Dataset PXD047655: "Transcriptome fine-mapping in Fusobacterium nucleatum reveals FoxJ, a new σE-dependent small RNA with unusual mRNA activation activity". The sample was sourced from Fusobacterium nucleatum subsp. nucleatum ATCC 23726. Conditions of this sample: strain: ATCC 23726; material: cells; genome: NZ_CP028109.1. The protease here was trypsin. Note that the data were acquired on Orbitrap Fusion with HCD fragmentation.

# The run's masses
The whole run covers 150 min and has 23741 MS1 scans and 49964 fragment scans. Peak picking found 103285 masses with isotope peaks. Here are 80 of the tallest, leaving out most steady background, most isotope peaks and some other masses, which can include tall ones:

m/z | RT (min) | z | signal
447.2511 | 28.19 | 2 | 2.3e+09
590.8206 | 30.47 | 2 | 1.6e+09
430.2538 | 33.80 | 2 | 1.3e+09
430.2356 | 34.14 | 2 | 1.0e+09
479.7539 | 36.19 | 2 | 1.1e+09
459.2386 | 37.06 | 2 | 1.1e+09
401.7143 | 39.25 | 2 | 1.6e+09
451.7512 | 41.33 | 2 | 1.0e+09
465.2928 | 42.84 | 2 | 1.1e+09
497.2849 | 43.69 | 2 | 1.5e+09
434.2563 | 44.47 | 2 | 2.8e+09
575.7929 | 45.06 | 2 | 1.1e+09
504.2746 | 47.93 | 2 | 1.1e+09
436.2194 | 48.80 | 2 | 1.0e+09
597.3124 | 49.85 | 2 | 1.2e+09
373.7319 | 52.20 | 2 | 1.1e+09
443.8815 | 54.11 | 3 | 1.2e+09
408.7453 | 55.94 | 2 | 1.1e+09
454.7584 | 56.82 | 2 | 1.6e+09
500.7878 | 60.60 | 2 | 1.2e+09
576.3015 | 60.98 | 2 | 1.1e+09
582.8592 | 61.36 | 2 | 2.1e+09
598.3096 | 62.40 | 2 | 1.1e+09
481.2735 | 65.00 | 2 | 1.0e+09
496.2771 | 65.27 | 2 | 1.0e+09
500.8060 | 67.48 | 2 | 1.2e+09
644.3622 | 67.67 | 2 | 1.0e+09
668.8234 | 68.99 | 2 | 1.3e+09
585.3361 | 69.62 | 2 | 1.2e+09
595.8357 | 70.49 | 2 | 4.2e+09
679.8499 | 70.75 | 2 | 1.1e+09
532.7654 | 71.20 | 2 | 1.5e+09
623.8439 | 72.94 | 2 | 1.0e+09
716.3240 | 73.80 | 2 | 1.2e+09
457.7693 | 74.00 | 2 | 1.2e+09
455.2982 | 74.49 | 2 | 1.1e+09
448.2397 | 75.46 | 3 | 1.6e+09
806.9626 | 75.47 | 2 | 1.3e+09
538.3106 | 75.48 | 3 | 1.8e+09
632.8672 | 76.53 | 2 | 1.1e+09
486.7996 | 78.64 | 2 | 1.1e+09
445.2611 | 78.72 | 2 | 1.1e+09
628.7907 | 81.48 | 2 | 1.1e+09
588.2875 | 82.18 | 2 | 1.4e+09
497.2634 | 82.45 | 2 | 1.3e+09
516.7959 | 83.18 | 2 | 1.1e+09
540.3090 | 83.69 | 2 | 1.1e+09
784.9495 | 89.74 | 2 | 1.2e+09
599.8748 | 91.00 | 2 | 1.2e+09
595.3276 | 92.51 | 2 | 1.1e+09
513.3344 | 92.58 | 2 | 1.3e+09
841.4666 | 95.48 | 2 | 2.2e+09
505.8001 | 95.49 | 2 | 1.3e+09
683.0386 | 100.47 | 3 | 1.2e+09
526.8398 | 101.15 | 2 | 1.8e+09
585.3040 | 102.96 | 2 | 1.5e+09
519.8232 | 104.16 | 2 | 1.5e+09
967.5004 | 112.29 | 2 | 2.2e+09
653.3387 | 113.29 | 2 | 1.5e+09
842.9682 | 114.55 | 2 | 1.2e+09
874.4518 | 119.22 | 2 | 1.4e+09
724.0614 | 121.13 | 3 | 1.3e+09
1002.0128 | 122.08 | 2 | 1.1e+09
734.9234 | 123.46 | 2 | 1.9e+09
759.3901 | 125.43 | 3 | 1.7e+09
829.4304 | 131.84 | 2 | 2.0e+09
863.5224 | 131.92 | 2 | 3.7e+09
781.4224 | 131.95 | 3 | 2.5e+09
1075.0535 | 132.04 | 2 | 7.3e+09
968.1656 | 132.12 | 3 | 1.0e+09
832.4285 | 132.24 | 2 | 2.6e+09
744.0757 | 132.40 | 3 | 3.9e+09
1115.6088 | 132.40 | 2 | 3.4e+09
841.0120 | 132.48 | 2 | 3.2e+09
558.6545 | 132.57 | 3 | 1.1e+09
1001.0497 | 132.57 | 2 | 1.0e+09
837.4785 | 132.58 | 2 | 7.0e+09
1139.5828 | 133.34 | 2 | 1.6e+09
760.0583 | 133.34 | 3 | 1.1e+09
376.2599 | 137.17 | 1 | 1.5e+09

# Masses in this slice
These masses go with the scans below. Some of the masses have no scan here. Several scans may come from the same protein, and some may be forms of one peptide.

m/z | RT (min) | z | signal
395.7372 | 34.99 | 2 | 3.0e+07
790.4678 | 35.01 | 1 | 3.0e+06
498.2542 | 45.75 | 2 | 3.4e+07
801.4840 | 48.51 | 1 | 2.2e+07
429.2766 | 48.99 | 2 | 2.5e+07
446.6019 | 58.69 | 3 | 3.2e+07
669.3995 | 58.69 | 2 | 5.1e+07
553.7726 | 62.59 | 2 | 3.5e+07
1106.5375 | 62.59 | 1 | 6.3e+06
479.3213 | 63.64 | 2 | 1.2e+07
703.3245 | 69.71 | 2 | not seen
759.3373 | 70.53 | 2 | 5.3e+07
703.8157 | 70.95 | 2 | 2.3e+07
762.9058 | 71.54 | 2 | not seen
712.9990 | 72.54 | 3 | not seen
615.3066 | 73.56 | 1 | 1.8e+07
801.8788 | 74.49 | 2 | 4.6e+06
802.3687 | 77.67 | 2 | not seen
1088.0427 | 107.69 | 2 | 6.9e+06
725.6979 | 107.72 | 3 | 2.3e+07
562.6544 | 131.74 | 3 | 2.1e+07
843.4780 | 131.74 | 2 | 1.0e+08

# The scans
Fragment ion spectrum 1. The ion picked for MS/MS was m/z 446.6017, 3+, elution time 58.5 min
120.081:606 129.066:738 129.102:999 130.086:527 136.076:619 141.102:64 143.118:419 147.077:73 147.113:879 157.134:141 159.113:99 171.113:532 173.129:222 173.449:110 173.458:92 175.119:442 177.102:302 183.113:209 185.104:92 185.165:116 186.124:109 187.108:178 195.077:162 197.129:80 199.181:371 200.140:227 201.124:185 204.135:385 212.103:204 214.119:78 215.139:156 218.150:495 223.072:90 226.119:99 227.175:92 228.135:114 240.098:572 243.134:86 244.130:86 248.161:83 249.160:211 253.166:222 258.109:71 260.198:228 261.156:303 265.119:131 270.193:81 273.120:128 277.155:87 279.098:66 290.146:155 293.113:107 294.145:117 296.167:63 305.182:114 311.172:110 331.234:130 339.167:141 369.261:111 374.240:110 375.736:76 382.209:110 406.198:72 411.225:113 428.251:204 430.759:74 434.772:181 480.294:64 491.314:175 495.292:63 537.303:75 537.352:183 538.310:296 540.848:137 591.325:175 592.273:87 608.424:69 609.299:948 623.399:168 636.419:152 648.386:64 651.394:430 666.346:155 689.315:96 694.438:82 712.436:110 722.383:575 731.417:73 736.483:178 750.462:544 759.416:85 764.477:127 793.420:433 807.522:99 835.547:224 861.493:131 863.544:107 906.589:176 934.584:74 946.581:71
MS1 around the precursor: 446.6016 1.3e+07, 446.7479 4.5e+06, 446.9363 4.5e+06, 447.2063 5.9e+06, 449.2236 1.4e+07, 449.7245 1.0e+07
Assigned peaks: 147.113 is y1 +K, 218.150 is y2 +A, 331.234 is y3 +L, 712.436 is y7, 434.772 is y8(2+) +R, 491.314 is y9(2+) +I, 540.848 is y10(2+) +V, 258.109 is b2 +EQ, 129.102 is y1-H2O, 130.086 is y1-NH3, 200.140 is y2-H2O, 201.124 is y2-NH3, 428.251 is y4-NH3, 240.098 is b2-H2O, 339.167 is b3-H2O
Interpretation: EQVIRPAVNLAK (prob. 99%)

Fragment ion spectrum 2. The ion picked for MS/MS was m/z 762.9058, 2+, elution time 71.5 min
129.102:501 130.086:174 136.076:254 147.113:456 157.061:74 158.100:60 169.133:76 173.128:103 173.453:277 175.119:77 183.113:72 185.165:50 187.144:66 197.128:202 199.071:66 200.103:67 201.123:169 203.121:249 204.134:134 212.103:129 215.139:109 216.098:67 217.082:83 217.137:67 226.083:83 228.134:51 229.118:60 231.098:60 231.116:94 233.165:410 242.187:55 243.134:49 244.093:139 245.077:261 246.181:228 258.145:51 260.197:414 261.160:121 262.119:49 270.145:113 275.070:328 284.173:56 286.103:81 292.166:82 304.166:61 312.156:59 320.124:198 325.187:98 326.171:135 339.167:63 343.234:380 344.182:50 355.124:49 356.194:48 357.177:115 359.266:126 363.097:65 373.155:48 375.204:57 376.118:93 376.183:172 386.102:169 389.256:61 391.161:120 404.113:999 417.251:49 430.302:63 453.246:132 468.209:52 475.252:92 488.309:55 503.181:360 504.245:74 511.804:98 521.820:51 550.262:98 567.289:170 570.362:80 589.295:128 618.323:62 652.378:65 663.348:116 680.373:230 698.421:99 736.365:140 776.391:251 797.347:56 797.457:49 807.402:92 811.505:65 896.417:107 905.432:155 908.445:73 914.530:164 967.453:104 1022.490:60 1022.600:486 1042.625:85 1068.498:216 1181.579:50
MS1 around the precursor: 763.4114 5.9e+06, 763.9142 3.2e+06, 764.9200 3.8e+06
Assigned peaks: 147.113 is y1 +K, 246.181 is y2 +V, 359.266 is y3 +I, 430.302 is y4 +A, 914.530 is y9, 1042.625 is y10 +K, 521.820 is y10(2+), 320.124 is b3 +DGF, 797.347 is b7, 896.417 is b8 +V, 967.453 is b9 +A, 129.102 is y1-H2O, 130.086 is y1-NH3, 136.076 is imm(Y)
Interpretation: DGFYKGEVAQAIVK (prob. 99%)

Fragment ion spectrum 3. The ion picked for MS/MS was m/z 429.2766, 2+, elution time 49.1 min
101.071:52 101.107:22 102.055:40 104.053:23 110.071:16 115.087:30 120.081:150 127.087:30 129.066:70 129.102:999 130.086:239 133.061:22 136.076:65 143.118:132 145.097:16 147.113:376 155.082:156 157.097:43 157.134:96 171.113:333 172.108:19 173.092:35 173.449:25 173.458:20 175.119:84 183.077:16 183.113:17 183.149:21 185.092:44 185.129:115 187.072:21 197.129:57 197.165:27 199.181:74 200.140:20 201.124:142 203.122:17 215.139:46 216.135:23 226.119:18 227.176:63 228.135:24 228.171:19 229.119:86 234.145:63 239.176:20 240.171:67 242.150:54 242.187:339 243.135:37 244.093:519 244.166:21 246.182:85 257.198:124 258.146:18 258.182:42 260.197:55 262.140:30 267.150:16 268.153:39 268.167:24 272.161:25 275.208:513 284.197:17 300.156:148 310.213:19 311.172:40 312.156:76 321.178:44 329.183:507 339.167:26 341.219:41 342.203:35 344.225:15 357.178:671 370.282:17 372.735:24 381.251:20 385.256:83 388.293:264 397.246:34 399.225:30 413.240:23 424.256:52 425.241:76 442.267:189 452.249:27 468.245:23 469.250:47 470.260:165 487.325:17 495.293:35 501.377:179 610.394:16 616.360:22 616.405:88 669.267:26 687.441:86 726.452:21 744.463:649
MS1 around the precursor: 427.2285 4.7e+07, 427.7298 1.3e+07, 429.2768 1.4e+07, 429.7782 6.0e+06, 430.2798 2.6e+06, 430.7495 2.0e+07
Assigned peaks: 147.113 is y1 +K, 275.208 is y2 +K, 388.293 is y3 +L, 501.377 is y4 +I, 616.405 is y5 +D, 687.441 is y6 +A, 344.225 is y6(2+), 744.463 is y7 +G, 372.735 is y7(2+), 171.113 is b2 +IG, 242.150 is b3 +A, 357.178 is b4 +D, 470.260 is b5 +I, 129.102 is y1-H2O, 130.086 is y1-NH3, 257.198 is y2-H2O, 258.182 is y2-NH3, 370.282 is y3-H2O, 726.452 is y7-H2O, 339.167 is b4-H2O, 452.249 is b5-H2O, 143.118 is a2, 329.183 is a4, 442.267 is a5, 244.093 is int. GAD, 300.156 is int. ADI, 342.203 is int. DIL, 413.240 is int. ADIL, 101.107 is imm(K)
Interpretation: IGADILKK (prob. 99%)

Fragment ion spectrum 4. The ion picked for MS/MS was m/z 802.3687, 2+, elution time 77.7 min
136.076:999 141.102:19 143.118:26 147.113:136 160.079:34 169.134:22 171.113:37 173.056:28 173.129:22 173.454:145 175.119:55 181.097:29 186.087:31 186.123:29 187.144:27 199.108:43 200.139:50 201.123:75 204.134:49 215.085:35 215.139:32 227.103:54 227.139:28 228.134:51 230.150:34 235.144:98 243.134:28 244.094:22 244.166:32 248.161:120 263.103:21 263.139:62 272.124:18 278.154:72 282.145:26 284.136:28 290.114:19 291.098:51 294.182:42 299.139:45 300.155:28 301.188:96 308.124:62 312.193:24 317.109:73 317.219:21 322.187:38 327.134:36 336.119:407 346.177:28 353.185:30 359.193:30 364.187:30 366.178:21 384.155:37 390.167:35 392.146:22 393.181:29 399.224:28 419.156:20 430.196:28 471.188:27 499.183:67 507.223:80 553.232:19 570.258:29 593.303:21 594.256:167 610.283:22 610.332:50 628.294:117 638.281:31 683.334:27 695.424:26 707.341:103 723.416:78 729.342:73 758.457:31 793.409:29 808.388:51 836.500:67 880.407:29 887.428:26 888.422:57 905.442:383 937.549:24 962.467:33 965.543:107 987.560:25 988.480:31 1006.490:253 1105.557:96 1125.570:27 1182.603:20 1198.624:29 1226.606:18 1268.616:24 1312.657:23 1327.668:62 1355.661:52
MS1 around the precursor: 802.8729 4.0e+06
Assigned peaks: 147.113 is y1 +K, 278.154 is y2 +M, 393.181 is y3 +D, 507.223 is y4 +N, 594.256 is y5 +S, 707.341 is y6 +L, 808.388 is y7 +T, 905.442 is y8 +P, 1006.490 is y9 +T, 1105.557 is y10 +V, 1268.616 is y11 +Y, 173.056 is b2 +N[Deamidated]G, 336.119 is b3 +Y, 499.183 is b4 +Y, 887.428 is y8-H2O, 888.422 is y8-NH3, 988.480 is y9-H2O, 308.124 is a3, 471.188 is a4, 171.113 is int. TP-CO, 173.129 is int. VT-CO, 181.097 is int. TP-H2O, 187.144 is int. TL-CO, 199.108 is int. TP, 201.123 is int. VT, 215.139 is int. TL, 235.144 is int. YV-CO, 263.139 is int. YV, 282.145 is int. TPT-H2O, 294.182 is int. PTL-H2O, 299.139 is int. YY-CO, 300.155 is int. TPT, 312.193 is int. PTL, 317.109 is int. SND, 327.134 is int. YY, 346.177 is int. YVT-H2O, 364.187 is int. YVT, 384.155 is int. GYY, 399.224 is int. VTPT, 430.196 is int. LSND, 628.294 is int. PTLSND, 136.076 is imm(Y)
Interpretation: N[Deamidated]GYYVTPTLSNDMK (prob. 98%)

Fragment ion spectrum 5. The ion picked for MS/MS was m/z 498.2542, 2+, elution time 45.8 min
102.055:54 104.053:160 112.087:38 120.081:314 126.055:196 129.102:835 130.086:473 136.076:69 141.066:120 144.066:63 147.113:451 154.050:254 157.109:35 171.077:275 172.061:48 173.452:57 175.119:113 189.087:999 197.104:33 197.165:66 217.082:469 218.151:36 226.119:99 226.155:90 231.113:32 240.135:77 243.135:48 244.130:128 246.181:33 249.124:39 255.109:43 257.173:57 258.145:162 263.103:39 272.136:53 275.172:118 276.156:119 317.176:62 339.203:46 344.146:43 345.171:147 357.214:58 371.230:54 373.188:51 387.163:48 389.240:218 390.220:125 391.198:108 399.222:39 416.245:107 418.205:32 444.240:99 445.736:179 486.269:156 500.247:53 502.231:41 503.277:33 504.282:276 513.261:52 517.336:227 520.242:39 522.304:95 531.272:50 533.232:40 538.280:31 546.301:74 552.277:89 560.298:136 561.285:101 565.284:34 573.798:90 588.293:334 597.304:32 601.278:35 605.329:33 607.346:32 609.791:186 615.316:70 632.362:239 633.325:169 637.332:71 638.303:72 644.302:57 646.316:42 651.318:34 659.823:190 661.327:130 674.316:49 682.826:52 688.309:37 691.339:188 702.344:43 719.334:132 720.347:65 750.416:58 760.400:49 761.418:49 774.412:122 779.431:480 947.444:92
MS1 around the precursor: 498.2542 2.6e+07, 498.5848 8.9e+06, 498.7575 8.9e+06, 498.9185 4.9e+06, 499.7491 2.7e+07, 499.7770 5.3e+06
Assigned peaks: 147.113 is y1 +K, 276.156 is y2 +E, 389.240 is y3 +L, 517.336 is y4 +K, 632.362 is y5 +D, 779.431 is y6 +F, 390.220 is y6(2+), 217.082 is b2 +SE, 129.102 is y1-H2O, 130.086 is y1-NH3, 258.145 is y2-H2O, 371.230 is y3-H2O, 761.418 is y6-H2O, 445.736 is y7-H2O(2+), 702.344 is b6-H2O, 189.087 is a2, 357.214 is int. DKL, 391.198 is int. FDK, 504.282 is int. FDKL, 520.242 is int. EFDK, 102.055 is imm(E), 120.081 is imm(F)
Interpretation: SEFDKLEK (prob. 99%)

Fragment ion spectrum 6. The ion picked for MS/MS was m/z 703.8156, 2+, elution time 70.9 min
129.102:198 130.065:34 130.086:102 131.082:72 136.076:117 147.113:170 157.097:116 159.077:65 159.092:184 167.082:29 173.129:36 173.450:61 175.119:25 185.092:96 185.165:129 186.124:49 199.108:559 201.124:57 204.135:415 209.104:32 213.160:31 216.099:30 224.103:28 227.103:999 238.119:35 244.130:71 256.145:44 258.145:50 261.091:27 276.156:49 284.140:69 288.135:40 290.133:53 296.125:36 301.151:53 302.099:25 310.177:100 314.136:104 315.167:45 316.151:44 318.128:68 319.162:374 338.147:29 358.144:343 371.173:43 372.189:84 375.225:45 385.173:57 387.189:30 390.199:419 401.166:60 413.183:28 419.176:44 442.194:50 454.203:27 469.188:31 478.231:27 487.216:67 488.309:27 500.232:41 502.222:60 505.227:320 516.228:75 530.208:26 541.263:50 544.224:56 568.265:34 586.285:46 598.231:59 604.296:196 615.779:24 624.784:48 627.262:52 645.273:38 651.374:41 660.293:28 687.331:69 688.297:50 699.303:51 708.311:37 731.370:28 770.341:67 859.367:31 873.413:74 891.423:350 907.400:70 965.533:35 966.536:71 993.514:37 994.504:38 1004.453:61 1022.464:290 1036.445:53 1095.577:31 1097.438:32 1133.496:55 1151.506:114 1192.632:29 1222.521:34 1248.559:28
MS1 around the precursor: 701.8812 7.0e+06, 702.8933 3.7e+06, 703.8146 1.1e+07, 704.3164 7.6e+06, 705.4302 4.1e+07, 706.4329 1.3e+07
Assigned peaks: 147.113 is y1 +K, 204.135 is y2 +G, 319.162 is y3 +N[Deamidated], 390.199 is y4 +A, 505.227 is y5 +D, 604.296 is y6 +V, 891.423 is y8 +WT, 1022.464 is y9 +M, 1151.506 is y10 +E, 1248.559 is y11 +P, 624.784 is y11(2+), 159.077 is b2 +AS, 385.173 is b4 +PE, 129.102 is y1-H2O, 130.086 is y1-NH3, 186.124 is y2-H2O, 301.151 is y3-H2O, 372.189 is y4-H2O, 487.216 is y5-H2O, 586.285 is y6-H2O, 687.331 is y7-H2O, 873.413 is y8-H2O, 1004.453 is y9-H2O, 1133.496 is y10-H2O, 615.779 is y11-H2O(2+), 238.119 is b3-H2O, 131.082 is a2, 296.125 is int. SPE-H2O, 302.099 is int. DAN[Deamidated], 314.136 is int. SPE, 316.151 is int. TVD, 358.144 is int. PEM, 387.189 is int. TVDA, 401.166 is int. VDAN[Deamidated], 419.176 is int. MWT, 544.224 is int. PEMW, 645.273 is int. PEMWT, 159.092 is imm(W)
Interpretation: ASPEMWTVDAN[Deamidated]GK (prob. 99%)

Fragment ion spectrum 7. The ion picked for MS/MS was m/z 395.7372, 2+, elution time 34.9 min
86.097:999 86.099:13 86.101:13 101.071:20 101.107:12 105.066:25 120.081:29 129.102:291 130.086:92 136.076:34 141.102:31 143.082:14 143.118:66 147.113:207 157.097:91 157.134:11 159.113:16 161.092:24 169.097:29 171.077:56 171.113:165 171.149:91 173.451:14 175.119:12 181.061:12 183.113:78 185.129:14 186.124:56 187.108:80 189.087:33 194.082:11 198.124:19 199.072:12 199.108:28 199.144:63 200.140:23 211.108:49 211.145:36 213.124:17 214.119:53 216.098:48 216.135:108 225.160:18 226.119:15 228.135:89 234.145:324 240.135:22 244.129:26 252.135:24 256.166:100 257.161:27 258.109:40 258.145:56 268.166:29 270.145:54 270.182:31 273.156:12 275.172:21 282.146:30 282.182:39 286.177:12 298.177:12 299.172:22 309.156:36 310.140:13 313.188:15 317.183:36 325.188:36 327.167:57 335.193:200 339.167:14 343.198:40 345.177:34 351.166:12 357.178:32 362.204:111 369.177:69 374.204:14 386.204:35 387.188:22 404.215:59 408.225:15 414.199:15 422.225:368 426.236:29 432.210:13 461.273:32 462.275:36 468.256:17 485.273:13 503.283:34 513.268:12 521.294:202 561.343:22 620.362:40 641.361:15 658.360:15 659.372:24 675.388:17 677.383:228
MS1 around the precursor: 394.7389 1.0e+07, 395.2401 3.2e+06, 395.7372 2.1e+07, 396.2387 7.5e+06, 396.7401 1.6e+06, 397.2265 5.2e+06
Assigned peaks: 147.113 is y1 +K, 234.145 is y2 +S, 335.193 is y3 +T, 422.225 is y4 +S, 521.294 is y5 +V, 620.362 is y6 +V, 677.383 is y7 +G, 171.113 is b2 +IG, 270.182 is b3 +V, 129.102 is y1-H2O, 130.086 is y1-NH3, 216.135 is y2-H2O, 317.183 is y3-H2O, 404.215 is y4-H2O, 503.283 is y5-H2O, 659.372 is y7-H2O, 143.118 is a2, 157.097 is int. GV, 159.113 is int. VS-CO, 161.092 is int. ST-CO, 169.097 is int. VS-H2O, 171.077 is int. ST-H2O, 171.149 is int. VV-CO, 187.108 is int. VS, 189.087 is int. ST, 199.144 is int. VV, 256.166 is int. GVV, 268.166 is int. VVS-H2O, 286.177 is int. VVS, 343.198 is int. GVVS, 86.097 is imm(L/I), 101.107 is imm(K)
Interpretation: IGVVSTSK (prob. 99%)

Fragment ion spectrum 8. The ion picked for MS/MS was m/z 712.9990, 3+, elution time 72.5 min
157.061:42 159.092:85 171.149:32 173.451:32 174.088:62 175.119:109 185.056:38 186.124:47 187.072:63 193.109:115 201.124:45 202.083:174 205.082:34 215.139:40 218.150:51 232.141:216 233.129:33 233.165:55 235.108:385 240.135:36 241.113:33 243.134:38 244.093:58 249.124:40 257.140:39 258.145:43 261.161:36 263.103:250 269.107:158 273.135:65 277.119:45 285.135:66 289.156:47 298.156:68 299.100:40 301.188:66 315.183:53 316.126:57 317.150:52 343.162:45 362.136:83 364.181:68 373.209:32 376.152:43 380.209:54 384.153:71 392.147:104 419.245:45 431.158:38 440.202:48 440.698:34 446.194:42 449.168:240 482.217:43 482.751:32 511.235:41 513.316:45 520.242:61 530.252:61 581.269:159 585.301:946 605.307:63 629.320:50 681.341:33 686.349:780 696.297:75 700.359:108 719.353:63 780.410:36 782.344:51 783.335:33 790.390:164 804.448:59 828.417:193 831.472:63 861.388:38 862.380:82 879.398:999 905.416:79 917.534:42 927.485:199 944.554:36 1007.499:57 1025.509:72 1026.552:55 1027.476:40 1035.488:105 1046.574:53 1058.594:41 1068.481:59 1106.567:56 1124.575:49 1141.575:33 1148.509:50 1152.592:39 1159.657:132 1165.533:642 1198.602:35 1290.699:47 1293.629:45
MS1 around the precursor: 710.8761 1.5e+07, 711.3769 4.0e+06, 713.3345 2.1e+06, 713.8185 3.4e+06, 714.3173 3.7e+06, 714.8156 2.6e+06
Assigned peaks: 175.119 is y1 +R, 419.245 is y3 +MI, 605.307 is y5 +GE, 719.353 is y6 +N, 790.390 is y7 +A, 905.416 is y8 +D, 1068.481 is y9 +Y, 1165.533 is y10 +P, 1293.629 is y11 +K, 202.083 is b2 +NS, 316.126 is b3 +N, 1148.509 is y10-NH3, 185.056 is b2-NH3, 299.100 is b3-NH3, 174.088 is a2, 159.092 is imm(W)
Interpretation: NSNVENWKPYDANGEMIR (prob. 99%)

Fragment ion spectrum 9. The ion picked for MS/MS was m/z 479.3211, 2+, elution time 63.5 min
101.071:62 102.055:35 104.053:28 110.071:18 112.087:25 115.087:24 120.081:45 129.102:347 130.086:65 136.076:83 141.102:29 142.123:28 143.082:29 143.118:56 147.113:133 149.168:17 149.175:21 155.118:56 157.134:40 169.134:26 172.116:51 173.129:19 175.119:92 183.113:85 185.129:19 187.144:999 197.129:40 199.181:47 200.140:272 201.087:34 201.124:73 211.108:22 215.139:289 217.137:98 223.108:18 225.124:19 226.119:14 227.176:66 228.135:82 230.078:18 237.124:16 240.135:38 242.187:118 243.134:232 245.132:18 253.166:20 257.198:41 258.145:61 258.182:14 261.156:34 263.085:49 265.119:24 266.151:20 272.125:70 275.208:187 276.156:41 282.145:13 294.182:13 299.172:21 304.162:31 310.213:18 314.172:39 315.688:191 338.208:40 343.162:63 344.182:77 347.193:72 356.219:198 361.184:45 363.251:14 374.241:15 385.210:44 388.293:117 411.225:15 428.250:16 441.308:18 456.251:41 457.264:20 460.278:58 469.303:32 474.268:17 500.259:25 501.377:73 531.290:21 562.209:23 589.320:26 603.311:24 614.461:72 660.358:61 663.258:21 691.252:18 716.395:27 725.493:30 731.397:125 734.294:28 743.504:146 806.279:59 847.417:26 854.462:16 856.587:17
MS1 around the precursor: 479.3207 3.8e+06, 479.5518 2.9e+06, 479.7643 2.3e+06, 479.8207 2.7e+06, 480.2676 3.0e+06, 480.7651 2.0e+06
Assigned peaks: 147.113 is y1 +K, 275.208 is y2 +K, 388.293 is y3 +I, 501.377 is y4 +I, 614.461 is y5 +I, 743.504 is y6 +E, 856.587 is y7 +L, 215.139 is b2 +TL, 344.182 is b3 +E, 457.264 is b4 +I, 129.102 is y1-H2O, 130.086 is y1-NH3, 257.198 is y2-H2O, 258.182 is y2-NH3, 725.493 is y6-H2O, 363.251 is y6-H2O(2+), 197.129 is b2-H2O, 187.144 is a2, 338.208 is int. LEI-H2O, 356.219 is int. LEI, 469.303 is int. LEII, 102.055 is imm(E)
Interpretation: TLEIIIKK (prob. 99%)

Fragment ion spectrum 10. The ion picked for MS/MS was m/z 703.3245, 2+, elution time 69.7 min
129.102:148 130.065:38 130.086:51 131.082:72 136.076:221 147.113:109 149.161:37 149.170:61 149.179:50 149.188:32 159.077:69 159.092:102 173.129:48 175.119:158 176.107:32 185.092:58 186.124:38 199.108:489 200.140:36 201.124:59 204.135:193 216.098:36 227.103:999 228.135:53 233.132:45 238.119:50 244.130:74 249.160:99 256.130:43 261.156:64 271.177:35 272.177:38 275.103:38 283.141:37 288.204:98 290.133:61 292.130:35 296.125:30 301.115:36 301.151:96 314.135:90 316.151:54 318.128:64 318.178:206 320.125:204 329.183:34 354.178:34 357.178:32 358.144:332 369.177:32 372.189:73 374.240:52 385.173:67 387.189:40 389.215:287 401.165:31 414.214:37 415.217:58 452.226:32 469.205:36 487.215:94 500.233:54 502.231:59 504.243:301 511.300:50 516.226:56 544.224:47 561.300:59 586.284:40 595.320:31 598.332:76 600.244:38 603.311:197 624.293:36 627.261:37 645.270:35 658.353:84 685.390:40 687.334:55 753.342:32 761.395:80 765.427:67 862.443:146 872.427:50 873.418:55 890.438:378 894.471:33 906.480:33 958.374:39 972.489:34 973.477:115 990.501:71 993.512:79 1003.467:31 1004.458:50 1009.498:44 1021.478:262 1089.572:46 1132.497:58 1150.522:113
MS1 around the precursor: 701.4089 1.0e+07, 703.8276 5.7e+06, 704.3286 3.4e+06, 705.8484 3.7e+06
Against scan 6, the neutral mass is about 0.98 Da lighter. The peaks in common include scan 6's b2, b4, y1 and y2. Moved by the same mass: that scan's y3 to 318.178, y4 to 389.215, y5 to 504.243, y6 to 603.311, y8 to 890.438.
Assigned peaks: 147.113 is y1 +K, 204.135 is y2 +G, 318.178 is y3 +N, 389.215 is y4 +A, 504.243 is y5 +D, 603.311 is y6 +V, 890.438 is y8 +WT, 1021.478 is y9 +M, 1150.522 is y10 +E, 624.293 is y11(2+) +P, 159.077 is b2 +AS, 256.130 is b3 +P, 385.173 is b4 +E, 129.102 is y1-H2O, 130.086 is y1-NH3, 186.124 is y2-H2O, 301.151 is y3-NH3, 372.189 is y4-NH3, 487.215 is y5-NH3, 586.284 is y6-NH3, 687.334 is y7-NH3, 872.427 is y8-H2O, 873.418 is y8-NH3, 1003.467 is y9-H2O, 1004.458 is y9-NH3, 238.119 is b3-H2O, 131.082 is a2, 228.135 is a3, 357.178 is a4, 296.125 is int. SPE-H2O, 301.115 is int. DAN, 314.135 is int. SPE, 316.151 is int. TVD, 358.144 is int. PEM, 387.189 is int. TVDA, 502.231 is int. WTVD, 544.224 is int. PEMW, 645.270 is int. PEMWT, 159.092 is imm(W)
Interpretation: ASPEMWTVDANGK (prob. 99%)

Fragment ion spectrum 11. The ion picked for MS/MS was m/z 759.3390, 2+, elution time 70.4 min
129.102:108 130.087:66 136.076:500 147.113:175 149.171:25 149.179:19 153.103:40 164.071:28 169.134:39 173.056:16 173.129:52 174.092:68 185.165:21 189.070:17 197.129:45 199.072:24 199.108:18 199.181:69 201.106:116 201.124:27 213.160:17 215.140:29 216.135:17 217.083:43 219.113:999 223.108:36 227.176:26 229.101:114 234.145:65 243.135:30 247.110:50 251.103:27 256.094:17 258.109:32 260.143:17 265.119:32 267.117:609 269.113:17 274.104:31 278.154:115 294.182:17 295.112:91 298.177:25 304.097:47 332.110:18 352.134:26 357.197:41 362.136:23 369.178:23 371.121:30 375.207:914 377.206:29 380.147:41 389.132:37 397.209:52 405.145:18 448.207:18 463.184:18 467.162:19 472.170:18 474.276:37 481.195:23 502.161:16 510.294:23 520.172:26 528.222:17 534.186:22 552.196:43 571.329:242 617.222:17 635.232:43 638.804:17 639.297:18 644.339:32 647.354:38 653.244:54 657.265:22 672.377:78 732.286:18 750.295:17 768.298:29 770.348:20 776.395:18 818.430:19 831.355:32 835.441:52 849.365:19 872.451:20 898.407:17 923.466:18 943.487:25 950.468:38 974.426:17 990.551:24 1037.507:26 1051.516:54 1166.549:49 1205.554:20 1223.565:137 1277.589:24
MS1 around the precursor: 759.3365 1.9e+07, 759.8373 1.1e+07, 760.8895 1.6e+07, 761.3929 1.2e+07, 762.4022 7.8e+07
Assigned peaks: 147.113 is y1 +K, 278.154 is y2 +M, 375.207 is y3 +P, 474.276 is y4 +V, 571.329 is y5 +P, 672.377 is y6 +T, 835.441 is y7 +Y, 950.468 is y8 +D, 1051.516 is y9 +T, 1166.549 is y10 +D, 1223.565 is y11 +G, 295.112 is b2 +YM, 352.134 is b3 +G, 467.162 is b4 +D, 129.102 is y1-H2O, 130.087 is y1-NH3, 260.143 is y2-H2O, 357.197 is y3-H2O, 1205.554 is y11-H2O, 267.117 is a2, 169.134 is int. PV-CO, 173.056 is int. GD, 189.070 is int. MG, 197.129 is int. PV, 199.072 is int. DT-H2O, 199.108 is int. TP, 201.106 is int. PM-CO, 217.083 is int. DT, 229.101 is int. PM, 247.110 is int. YT-H2O, 256.094 is int. GDT-H2O, 265.119 is int. YT, 274.104 is int. GDT, 294.182 is int. PVP, 298.177 is int. TPV, 304.097 is int. MGD, 332.110 is int. DTD, 362.136 is int. TDY-H2O, 380.147 is int. TDY, 389.132 is int. GDTD, 405.145 is int. MGDT, 481.195 is int. TDYT, 136.076 is imm(Y)
Interpretation: YMGDTDYTPVPMK (prob. 99%)

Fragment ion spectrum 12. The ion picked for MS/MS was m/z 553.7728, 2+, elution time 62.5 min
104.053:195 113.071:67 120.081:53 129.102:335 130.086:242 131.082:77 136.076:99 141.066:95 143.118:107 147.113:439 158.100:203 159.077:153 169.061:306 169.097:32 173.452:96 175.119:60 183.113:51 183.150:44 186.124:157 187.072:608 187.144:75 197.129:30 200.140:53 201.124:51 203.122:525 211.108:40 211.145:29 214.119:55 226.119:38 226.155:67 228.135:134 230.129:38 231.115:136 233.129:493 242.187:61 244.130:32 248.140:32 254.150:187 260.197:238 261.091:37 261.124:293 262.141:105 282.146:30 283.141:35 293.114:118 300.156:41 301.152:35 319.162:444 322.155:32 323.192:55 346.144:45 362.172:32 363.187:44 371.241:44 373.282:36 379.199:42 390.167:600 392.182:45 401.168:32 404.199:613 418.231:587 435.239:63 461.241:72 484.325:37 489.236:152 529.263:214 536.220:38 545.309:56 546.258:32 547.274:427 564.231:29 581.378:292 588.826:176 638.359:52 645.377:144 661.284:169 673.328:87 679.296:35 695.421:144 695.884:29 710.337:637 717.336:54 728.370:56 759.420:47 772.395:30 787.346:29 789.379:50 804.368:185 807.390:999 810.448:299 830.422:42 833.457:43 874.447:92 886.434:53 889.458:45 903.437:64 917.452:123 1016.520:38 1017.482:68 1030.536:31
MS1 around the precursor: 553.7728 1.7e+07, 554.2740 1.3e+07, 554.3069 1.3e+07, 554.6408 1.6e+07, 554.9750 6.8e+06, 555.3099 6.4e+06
Assigned peaks: 147.113 is y1 +K, 262.141 is y2 +D, 319.162 is y3 +G, 418.231 is y4 +V, 547.274 is y5 +E, 710.337 is y6 +Y, 807.390 is y7 +P, 404.199 is y7(2+), 187.072 is b2 +EG, 300.156 is b3 +L, 129.102 is y1-H2O, 130.086 is y1-NH3, 244.130 is y2-H2O, 301.152 is y3-H2O, 529.263 is y5-H2O, 789.379 is y7-H2O, 169.061 is b2-H2O, 282.146 is b3-H2O, 379.199 is b4-H2O, 159.077 is a2, 183.150 is int. LP-CO, 211.145 is int. LP, 233.129 is int. PY-CO, 261.124 is int. PY, 293.114 is int. YE, 390.167 is int. PYE, 392.182 is int. YEV, 401.168 is int. EVGD, 489.236 is int. PYEV, 546.258 is int. PYEVG, 661.284 is int. PYEVGD, 136.076 is imm(Y)
Interpretation: EGLPYEVGDK (prob. 99%)

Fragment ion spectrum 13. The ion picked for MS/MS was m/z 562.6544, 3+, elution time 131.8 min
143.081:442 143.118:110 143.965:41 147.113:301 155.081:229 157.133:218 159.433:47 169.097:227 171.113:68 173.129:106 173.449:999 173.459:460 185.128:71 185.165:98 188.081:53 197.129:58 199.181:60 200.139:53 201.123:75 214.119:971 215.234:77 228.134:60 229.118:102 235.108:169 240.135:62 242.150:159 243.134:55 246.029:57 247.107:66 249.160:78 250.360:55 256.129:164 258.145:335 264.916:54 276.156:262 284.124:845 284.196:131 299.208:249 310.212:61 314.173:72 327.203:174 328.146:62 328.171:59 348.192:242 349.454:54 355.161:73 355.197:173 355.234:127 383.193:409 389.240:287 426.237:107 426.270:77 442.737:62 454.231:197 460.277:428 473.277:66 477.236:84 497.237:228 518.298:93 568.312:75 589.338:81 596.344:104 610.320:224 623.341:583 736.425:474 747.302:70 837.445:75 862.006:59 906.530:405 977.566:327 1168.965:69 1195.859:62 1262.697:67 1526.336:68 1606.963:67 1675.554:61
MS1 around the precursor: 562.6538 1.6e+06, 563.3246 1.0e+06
Assigned peaks: 147.113 is y1 +K, 276.156 is y2 +E, 389.240 is y3 +L, 460.277 is y4 +A, 623.341 is y5 +Y, 736.425 is y6 +L, 906.530 is y8 +GL, 977.566 is y9 +A, 1262.697 is y12 +GEV, 143.081 is b2 +AA, 214.119 is b3 +A, 327.203 is b4 +I, 610.320 is b7 +PGE, 837.445 is b10 +VAG, 258.145 is y2-H2O, 299.208 is a4, 228.134 is int. VAG, 242.150 is int. AGL, 284.124 is int. PGE, 284.196 is int. GLL, 314.173 is int. ALE, 348.192 is int. LYA, 355.234 is int. AGLL, 383.193 is int. PGEV, 454.231 is int. PGEVA, 477.236 is int. YALE
Interpretation: AAAIPGEVAGLLYALEK (prob. 99%)

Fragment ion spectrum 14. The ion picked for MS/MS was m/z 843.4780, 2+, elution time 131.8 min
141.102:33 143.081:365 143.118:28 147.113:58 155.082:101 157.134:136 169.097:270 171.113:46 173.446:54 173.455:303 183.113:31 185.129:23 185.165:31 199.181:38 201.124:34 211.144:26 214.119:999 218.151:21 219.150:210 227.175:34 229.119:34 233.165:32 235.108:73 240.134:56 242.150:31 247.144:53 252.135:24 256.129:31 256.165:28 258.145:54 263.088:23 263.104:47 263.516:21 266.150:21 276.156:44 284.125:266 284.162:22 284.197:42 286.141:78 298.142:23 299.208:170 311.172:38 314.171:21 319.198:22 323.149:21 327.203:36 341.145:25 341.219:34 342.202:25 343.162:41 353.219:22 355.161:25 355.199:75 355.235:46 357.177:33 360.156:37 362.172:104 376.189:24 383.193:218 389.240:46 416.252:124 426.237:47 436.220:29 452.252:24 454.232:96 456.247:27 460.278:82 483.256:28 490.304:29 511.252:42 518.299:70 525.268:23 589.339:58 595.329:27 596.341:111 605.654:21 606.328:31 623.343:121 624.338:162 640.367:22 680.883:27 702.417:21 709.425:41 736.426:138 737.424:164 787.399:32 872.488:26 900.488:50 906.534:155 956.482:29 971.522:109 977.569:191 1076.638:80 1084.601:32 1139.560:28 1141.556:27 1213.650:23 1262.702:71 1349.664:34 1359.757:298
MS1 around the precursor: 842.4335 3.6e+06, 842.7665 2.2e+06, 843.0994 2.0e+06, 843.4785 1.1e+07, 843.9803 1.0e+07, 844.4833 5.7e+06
The same neutral mass as scan 13, at another charge and at about the same time. The peaks in common include scan 13's y2, y3, y4, y5, y6, y8, y9 and y12.
Assigned peaks: 147.113 is y1 +K, 276.156 is y2 +E, 389.240 is y3 +L, 460.278 is y4 +A, 623.343 is y5 +Y, 736.426 is y6 +L, 906.534 is y8 +GL, 977.569 is y9 +A, 1076.638 is y10 +V, 1262.702 is y12 +GE, 1359.757 is y13 +P, 143.081 is b2 +AA, 214.119 is b3 +A, 327.203 is b4 +I, 258.145 is y2-H2O, 299.208 is a4, 242.150 is int. AGL, 256.165 is int. AAI, 284.125 is int. PGE, 284.197 is int. GLL, 286.141 is int. GEV, 314.171 is int. ALE, 341.219 is int. VAGL, 353.219 is int. AAIP, 355.235 is int. AGLL, 357.177 is int. GEVA, 383.193 is int. PGEV, 454.232 is int. PGEVA, 511.252 is int. PGEVAG
Interpretation: AAAIPGEVAGLLYALEK (prob. 99%)

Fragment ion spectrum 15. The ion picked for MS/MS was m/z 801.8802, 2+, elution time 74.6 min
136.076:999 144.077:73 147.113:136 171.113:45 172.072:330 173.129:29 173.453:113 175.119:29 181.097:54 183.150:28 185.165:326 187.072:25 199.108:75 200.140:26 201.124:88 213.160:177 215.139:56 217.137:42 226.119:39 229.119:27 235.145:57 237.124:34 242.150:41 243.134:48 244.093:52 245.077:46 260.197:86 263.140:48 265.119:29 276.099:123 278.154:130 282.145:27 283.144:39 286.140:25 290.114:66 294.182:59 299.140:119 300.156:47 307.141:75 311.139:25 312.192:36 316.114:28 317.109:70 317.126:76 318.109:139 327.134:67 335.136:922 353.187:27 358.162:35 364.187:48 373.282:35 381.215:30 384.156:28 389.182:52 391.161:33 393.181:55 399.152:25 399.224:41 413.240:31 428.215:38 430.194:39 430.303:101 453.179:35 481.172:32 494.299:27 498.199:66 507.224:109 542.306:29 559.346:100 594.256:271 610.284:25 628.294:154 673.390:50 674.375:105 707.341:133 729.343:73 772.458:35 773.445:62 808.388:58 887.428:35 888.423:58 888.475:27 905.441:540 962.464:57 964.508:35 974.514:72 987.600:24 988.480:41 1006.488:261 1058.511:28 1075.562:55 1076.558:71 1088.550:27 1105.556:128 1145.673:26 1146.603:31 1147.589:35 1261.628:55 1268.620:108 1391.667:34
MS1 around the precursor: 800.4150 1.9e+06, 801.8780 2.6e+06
Relative to scan 4, this peptide measures about 0.98 Da lighter. Shared peaks include that scan's y4, y5, y6, y7, y8, y9, y10 and y11. Moved by the same mass: scan 4's b3 to 335.136, b4 to 498.199.
Assigned peaks: 147.113 is y1 +K, 278.154 is y2 +M, 393.181 is y3 +D, 507.224 is y4 +N, 594.256 is y5 +S, 707.341 is y6 +L, 808.388 is y7 +T, 905.441 is y8 +P, 1006.488 is y9 +T, 1105.556 is y10 +V, 1268.620 is y11 +Y, 172.072 is b2 +NG, 335.136 is b3 +Y, 498.199 is b4 +Y, 887.428 is y8-H2O, 888.423 is y8-NH3, 988.480 is y9-H2O, 317.126 is b3-H2O, 318.109 is b3-NH3, 481.172 is b4-NH3, 144.077 is a2, 307.141 is a3, 171.113 is int. TP-CO, 173.129 is int. VT-CO, 181.097 is int. TP-H2O, 199.108 is int. TP, 201.124 is int. VT, 215.139 is int. TL, 235.145 is int. YV-CO, 263.140 is int. YV, 282.145 is int. TPT-H2O, 294.182 is int. PTL-H2O, 299.140 is int. YY-CO, 300.156 is int. TPT, 312.192 is int. PTL, 317.109 is int. SND, 327.134 is int. YY, 364.187 is int. YVT, 384.156 is int. GYY, 399.224 is int. VTPT, 413.240 is int. TPTL, 430.194 is int. LSND, 628.294 is int. PTLSND, 136.076 is imm(Y)
Interpretation: NGYYVTPTLSNDMK (prob. 99%)
Likely also present: VLEDATSDVNEGLLK [z=2] - 213.160 is b2, 260.197 is y2, 373.282 is y3, 430.303 is y4, 559.346 is y5, 673.390 is y6, 772.458 is y7, 974.514 is y9, 1075.562 is y10, 1146.603 is y11, 1261.628 is y12

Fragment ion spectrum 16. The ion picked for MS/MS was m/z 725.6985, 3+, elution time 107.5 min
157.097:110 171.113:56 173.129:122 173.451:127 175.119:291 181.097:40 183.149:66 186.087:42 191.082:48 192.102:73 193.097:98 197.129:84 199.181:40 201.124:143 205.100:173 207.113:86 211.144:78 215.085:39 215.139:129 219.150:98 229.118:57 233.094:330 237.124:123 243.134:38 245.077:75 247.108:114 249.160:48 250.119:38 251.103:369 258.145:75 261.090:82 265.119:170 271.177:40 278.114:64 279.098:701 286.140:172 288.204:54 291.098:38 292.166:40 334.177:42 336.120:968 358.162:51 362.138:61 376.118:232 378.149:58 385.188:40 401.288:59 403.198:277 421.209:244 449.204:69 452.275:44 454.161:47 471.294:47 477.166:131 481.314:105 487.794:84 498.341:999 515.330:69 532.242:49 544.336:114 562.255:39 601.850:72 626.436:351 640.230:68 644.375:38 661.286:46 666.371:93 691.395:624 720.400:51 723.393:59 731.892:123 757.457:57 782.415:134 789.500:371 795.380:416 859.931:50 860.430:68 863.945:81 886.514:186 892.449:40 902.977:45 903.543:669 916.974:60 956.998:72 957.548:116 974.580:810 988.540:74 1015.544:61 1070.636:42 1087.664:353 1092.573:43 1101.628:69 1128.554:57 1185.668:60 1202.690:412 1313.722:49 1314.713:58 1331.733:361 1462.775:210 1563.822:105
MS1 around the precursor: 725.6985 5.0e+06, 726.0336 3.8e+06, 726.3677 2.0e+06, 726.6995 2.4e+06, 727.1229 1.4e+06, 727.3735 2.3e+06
Assigned peaks: 175.119 is y1 +R, 288.204 is y2 +I, 401.288 is y3 +L, 498.341 is y4 +P, 626.436 is y5 +K, 789.500 is y6 +Y, 903.543 is y7 +N, 452.275 is y7(2+), 974.580 is y8 +A, 487.794 is y8(2+), 1087.664 is y9 +L, 544.336 is y9(2+), 1202.690 is y10 +D, 601.850 is y10(2+), 1331.733 is y11 +E, 666.371 is y11(2+), 1462.775 is y12 +M, 731.892 is y12(2+), 1563.822 is y13 +T, 782.415 is y13(2+), 863.945 is y14(2+) +Y, 279.098 is b2 +YD, 336.120 is b3 +G, 449.204 is b4 +L, 271.177 is y2-NH3, 481.314 is y4-NH3, 886.514 is y7-NH3, 957.548 is y8-NH3, 1070.636 is y9-NH3, 1185.668 is y10-NH3, 1313.722 is y11-H2O, 1314.713 is y11-NH3, 261.090 is b2-H2O, 251.103 is a2, 421.209 is a4, 171.113 is int. GL, 183.149 is int. PL-CO, 186.087 is int. AN, 201.124 is int. DL-CO, 205.100 is int. TM-CO, 211.144 is int. PL, 215.085 is int. TM-H2O, 229.118 is int. DL, 233.094 is int. TM, 237.124 is int. YT-CO, 245.077 is int. ED, 247.108 is int. YT-H2O, 250.119 is int. NY-CO, 265.119 is int. YT, 278.114 is int. NY, 286.140 is int. DGL, 292.166 is int. YK, 334.177 is int. GLY, 358.162 is int. EDL, 362.138 is int. TME, 376.118 is int. MED, 477.166 is int. TMED
Interpretation: YDGLYTMEDLANYKPLIR (prob. 99%)

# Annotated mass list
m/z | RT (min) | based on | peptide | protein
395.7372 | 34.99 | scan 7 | IGVVSTSK | ggt
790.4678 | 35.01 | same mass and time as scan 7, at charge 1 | IGVVSTSK | ggt
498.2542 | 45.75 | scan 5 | SEFDKLEK | ggt
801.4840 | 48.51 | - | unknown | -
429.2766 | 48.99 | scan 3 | IGADILKK | ggt
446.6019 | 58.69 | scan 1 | EQVIRPAVNLAK | ggt
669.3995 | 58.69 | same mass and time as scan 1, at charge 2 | EQVIRPAVNLAK | ggt
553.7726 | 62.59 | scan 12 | EGLPYEVGDK | ggt
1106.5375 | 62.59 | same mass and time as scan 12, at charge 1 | EGLPYEVGDK | ggt
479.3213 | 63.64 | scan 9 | TLEIIIKK | ggt
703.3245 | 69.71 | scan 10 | ASPEMWTVDANGK | ggt
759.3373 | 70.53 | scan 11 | YMGDTDYTPVPMK | ggt
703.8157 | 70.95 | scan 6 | ASPEMWTVDAN[Deamidated]GK | ggt
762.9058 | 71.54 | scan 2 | DGFYKGEVAQAIVK | ggt
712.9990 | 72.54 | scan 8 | NSNVENWKPYDANGEMIR | ggt
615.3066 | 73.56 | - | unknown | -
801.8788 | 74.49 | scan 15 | NGYYVTPTLSNDMK | ggt
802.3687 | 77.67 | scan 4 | N[Deamidated]GYYVTPTLSNDMK | ggt
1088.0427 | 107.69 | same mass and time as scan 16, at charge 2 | YDGLYTMEDLANYKPLIR | ggt
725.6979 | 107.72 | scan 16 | YDGLYTMEDLANYKPLIR | ggt
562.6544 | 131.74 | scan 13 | AAAIPGEVAGLLYALEK | ggt
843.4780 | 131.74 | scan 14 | AAAIPGEVAGLLYALEK | ggt

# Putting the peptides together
- Scans 1, 2, 3, 4, 5, 6, 7, 8, 9, 10, 11, 12, 13, 14, 15 and 16: 13 peptides of Glutathione hydrolase proenzyme (ggt, D5REI2). These scans cover residues 30-47, 56-63, 69-76, 130-142, 154-170, 177-210, 222-231, 240-247, 250-263, 268-285 and 350-362 of its 579 residues.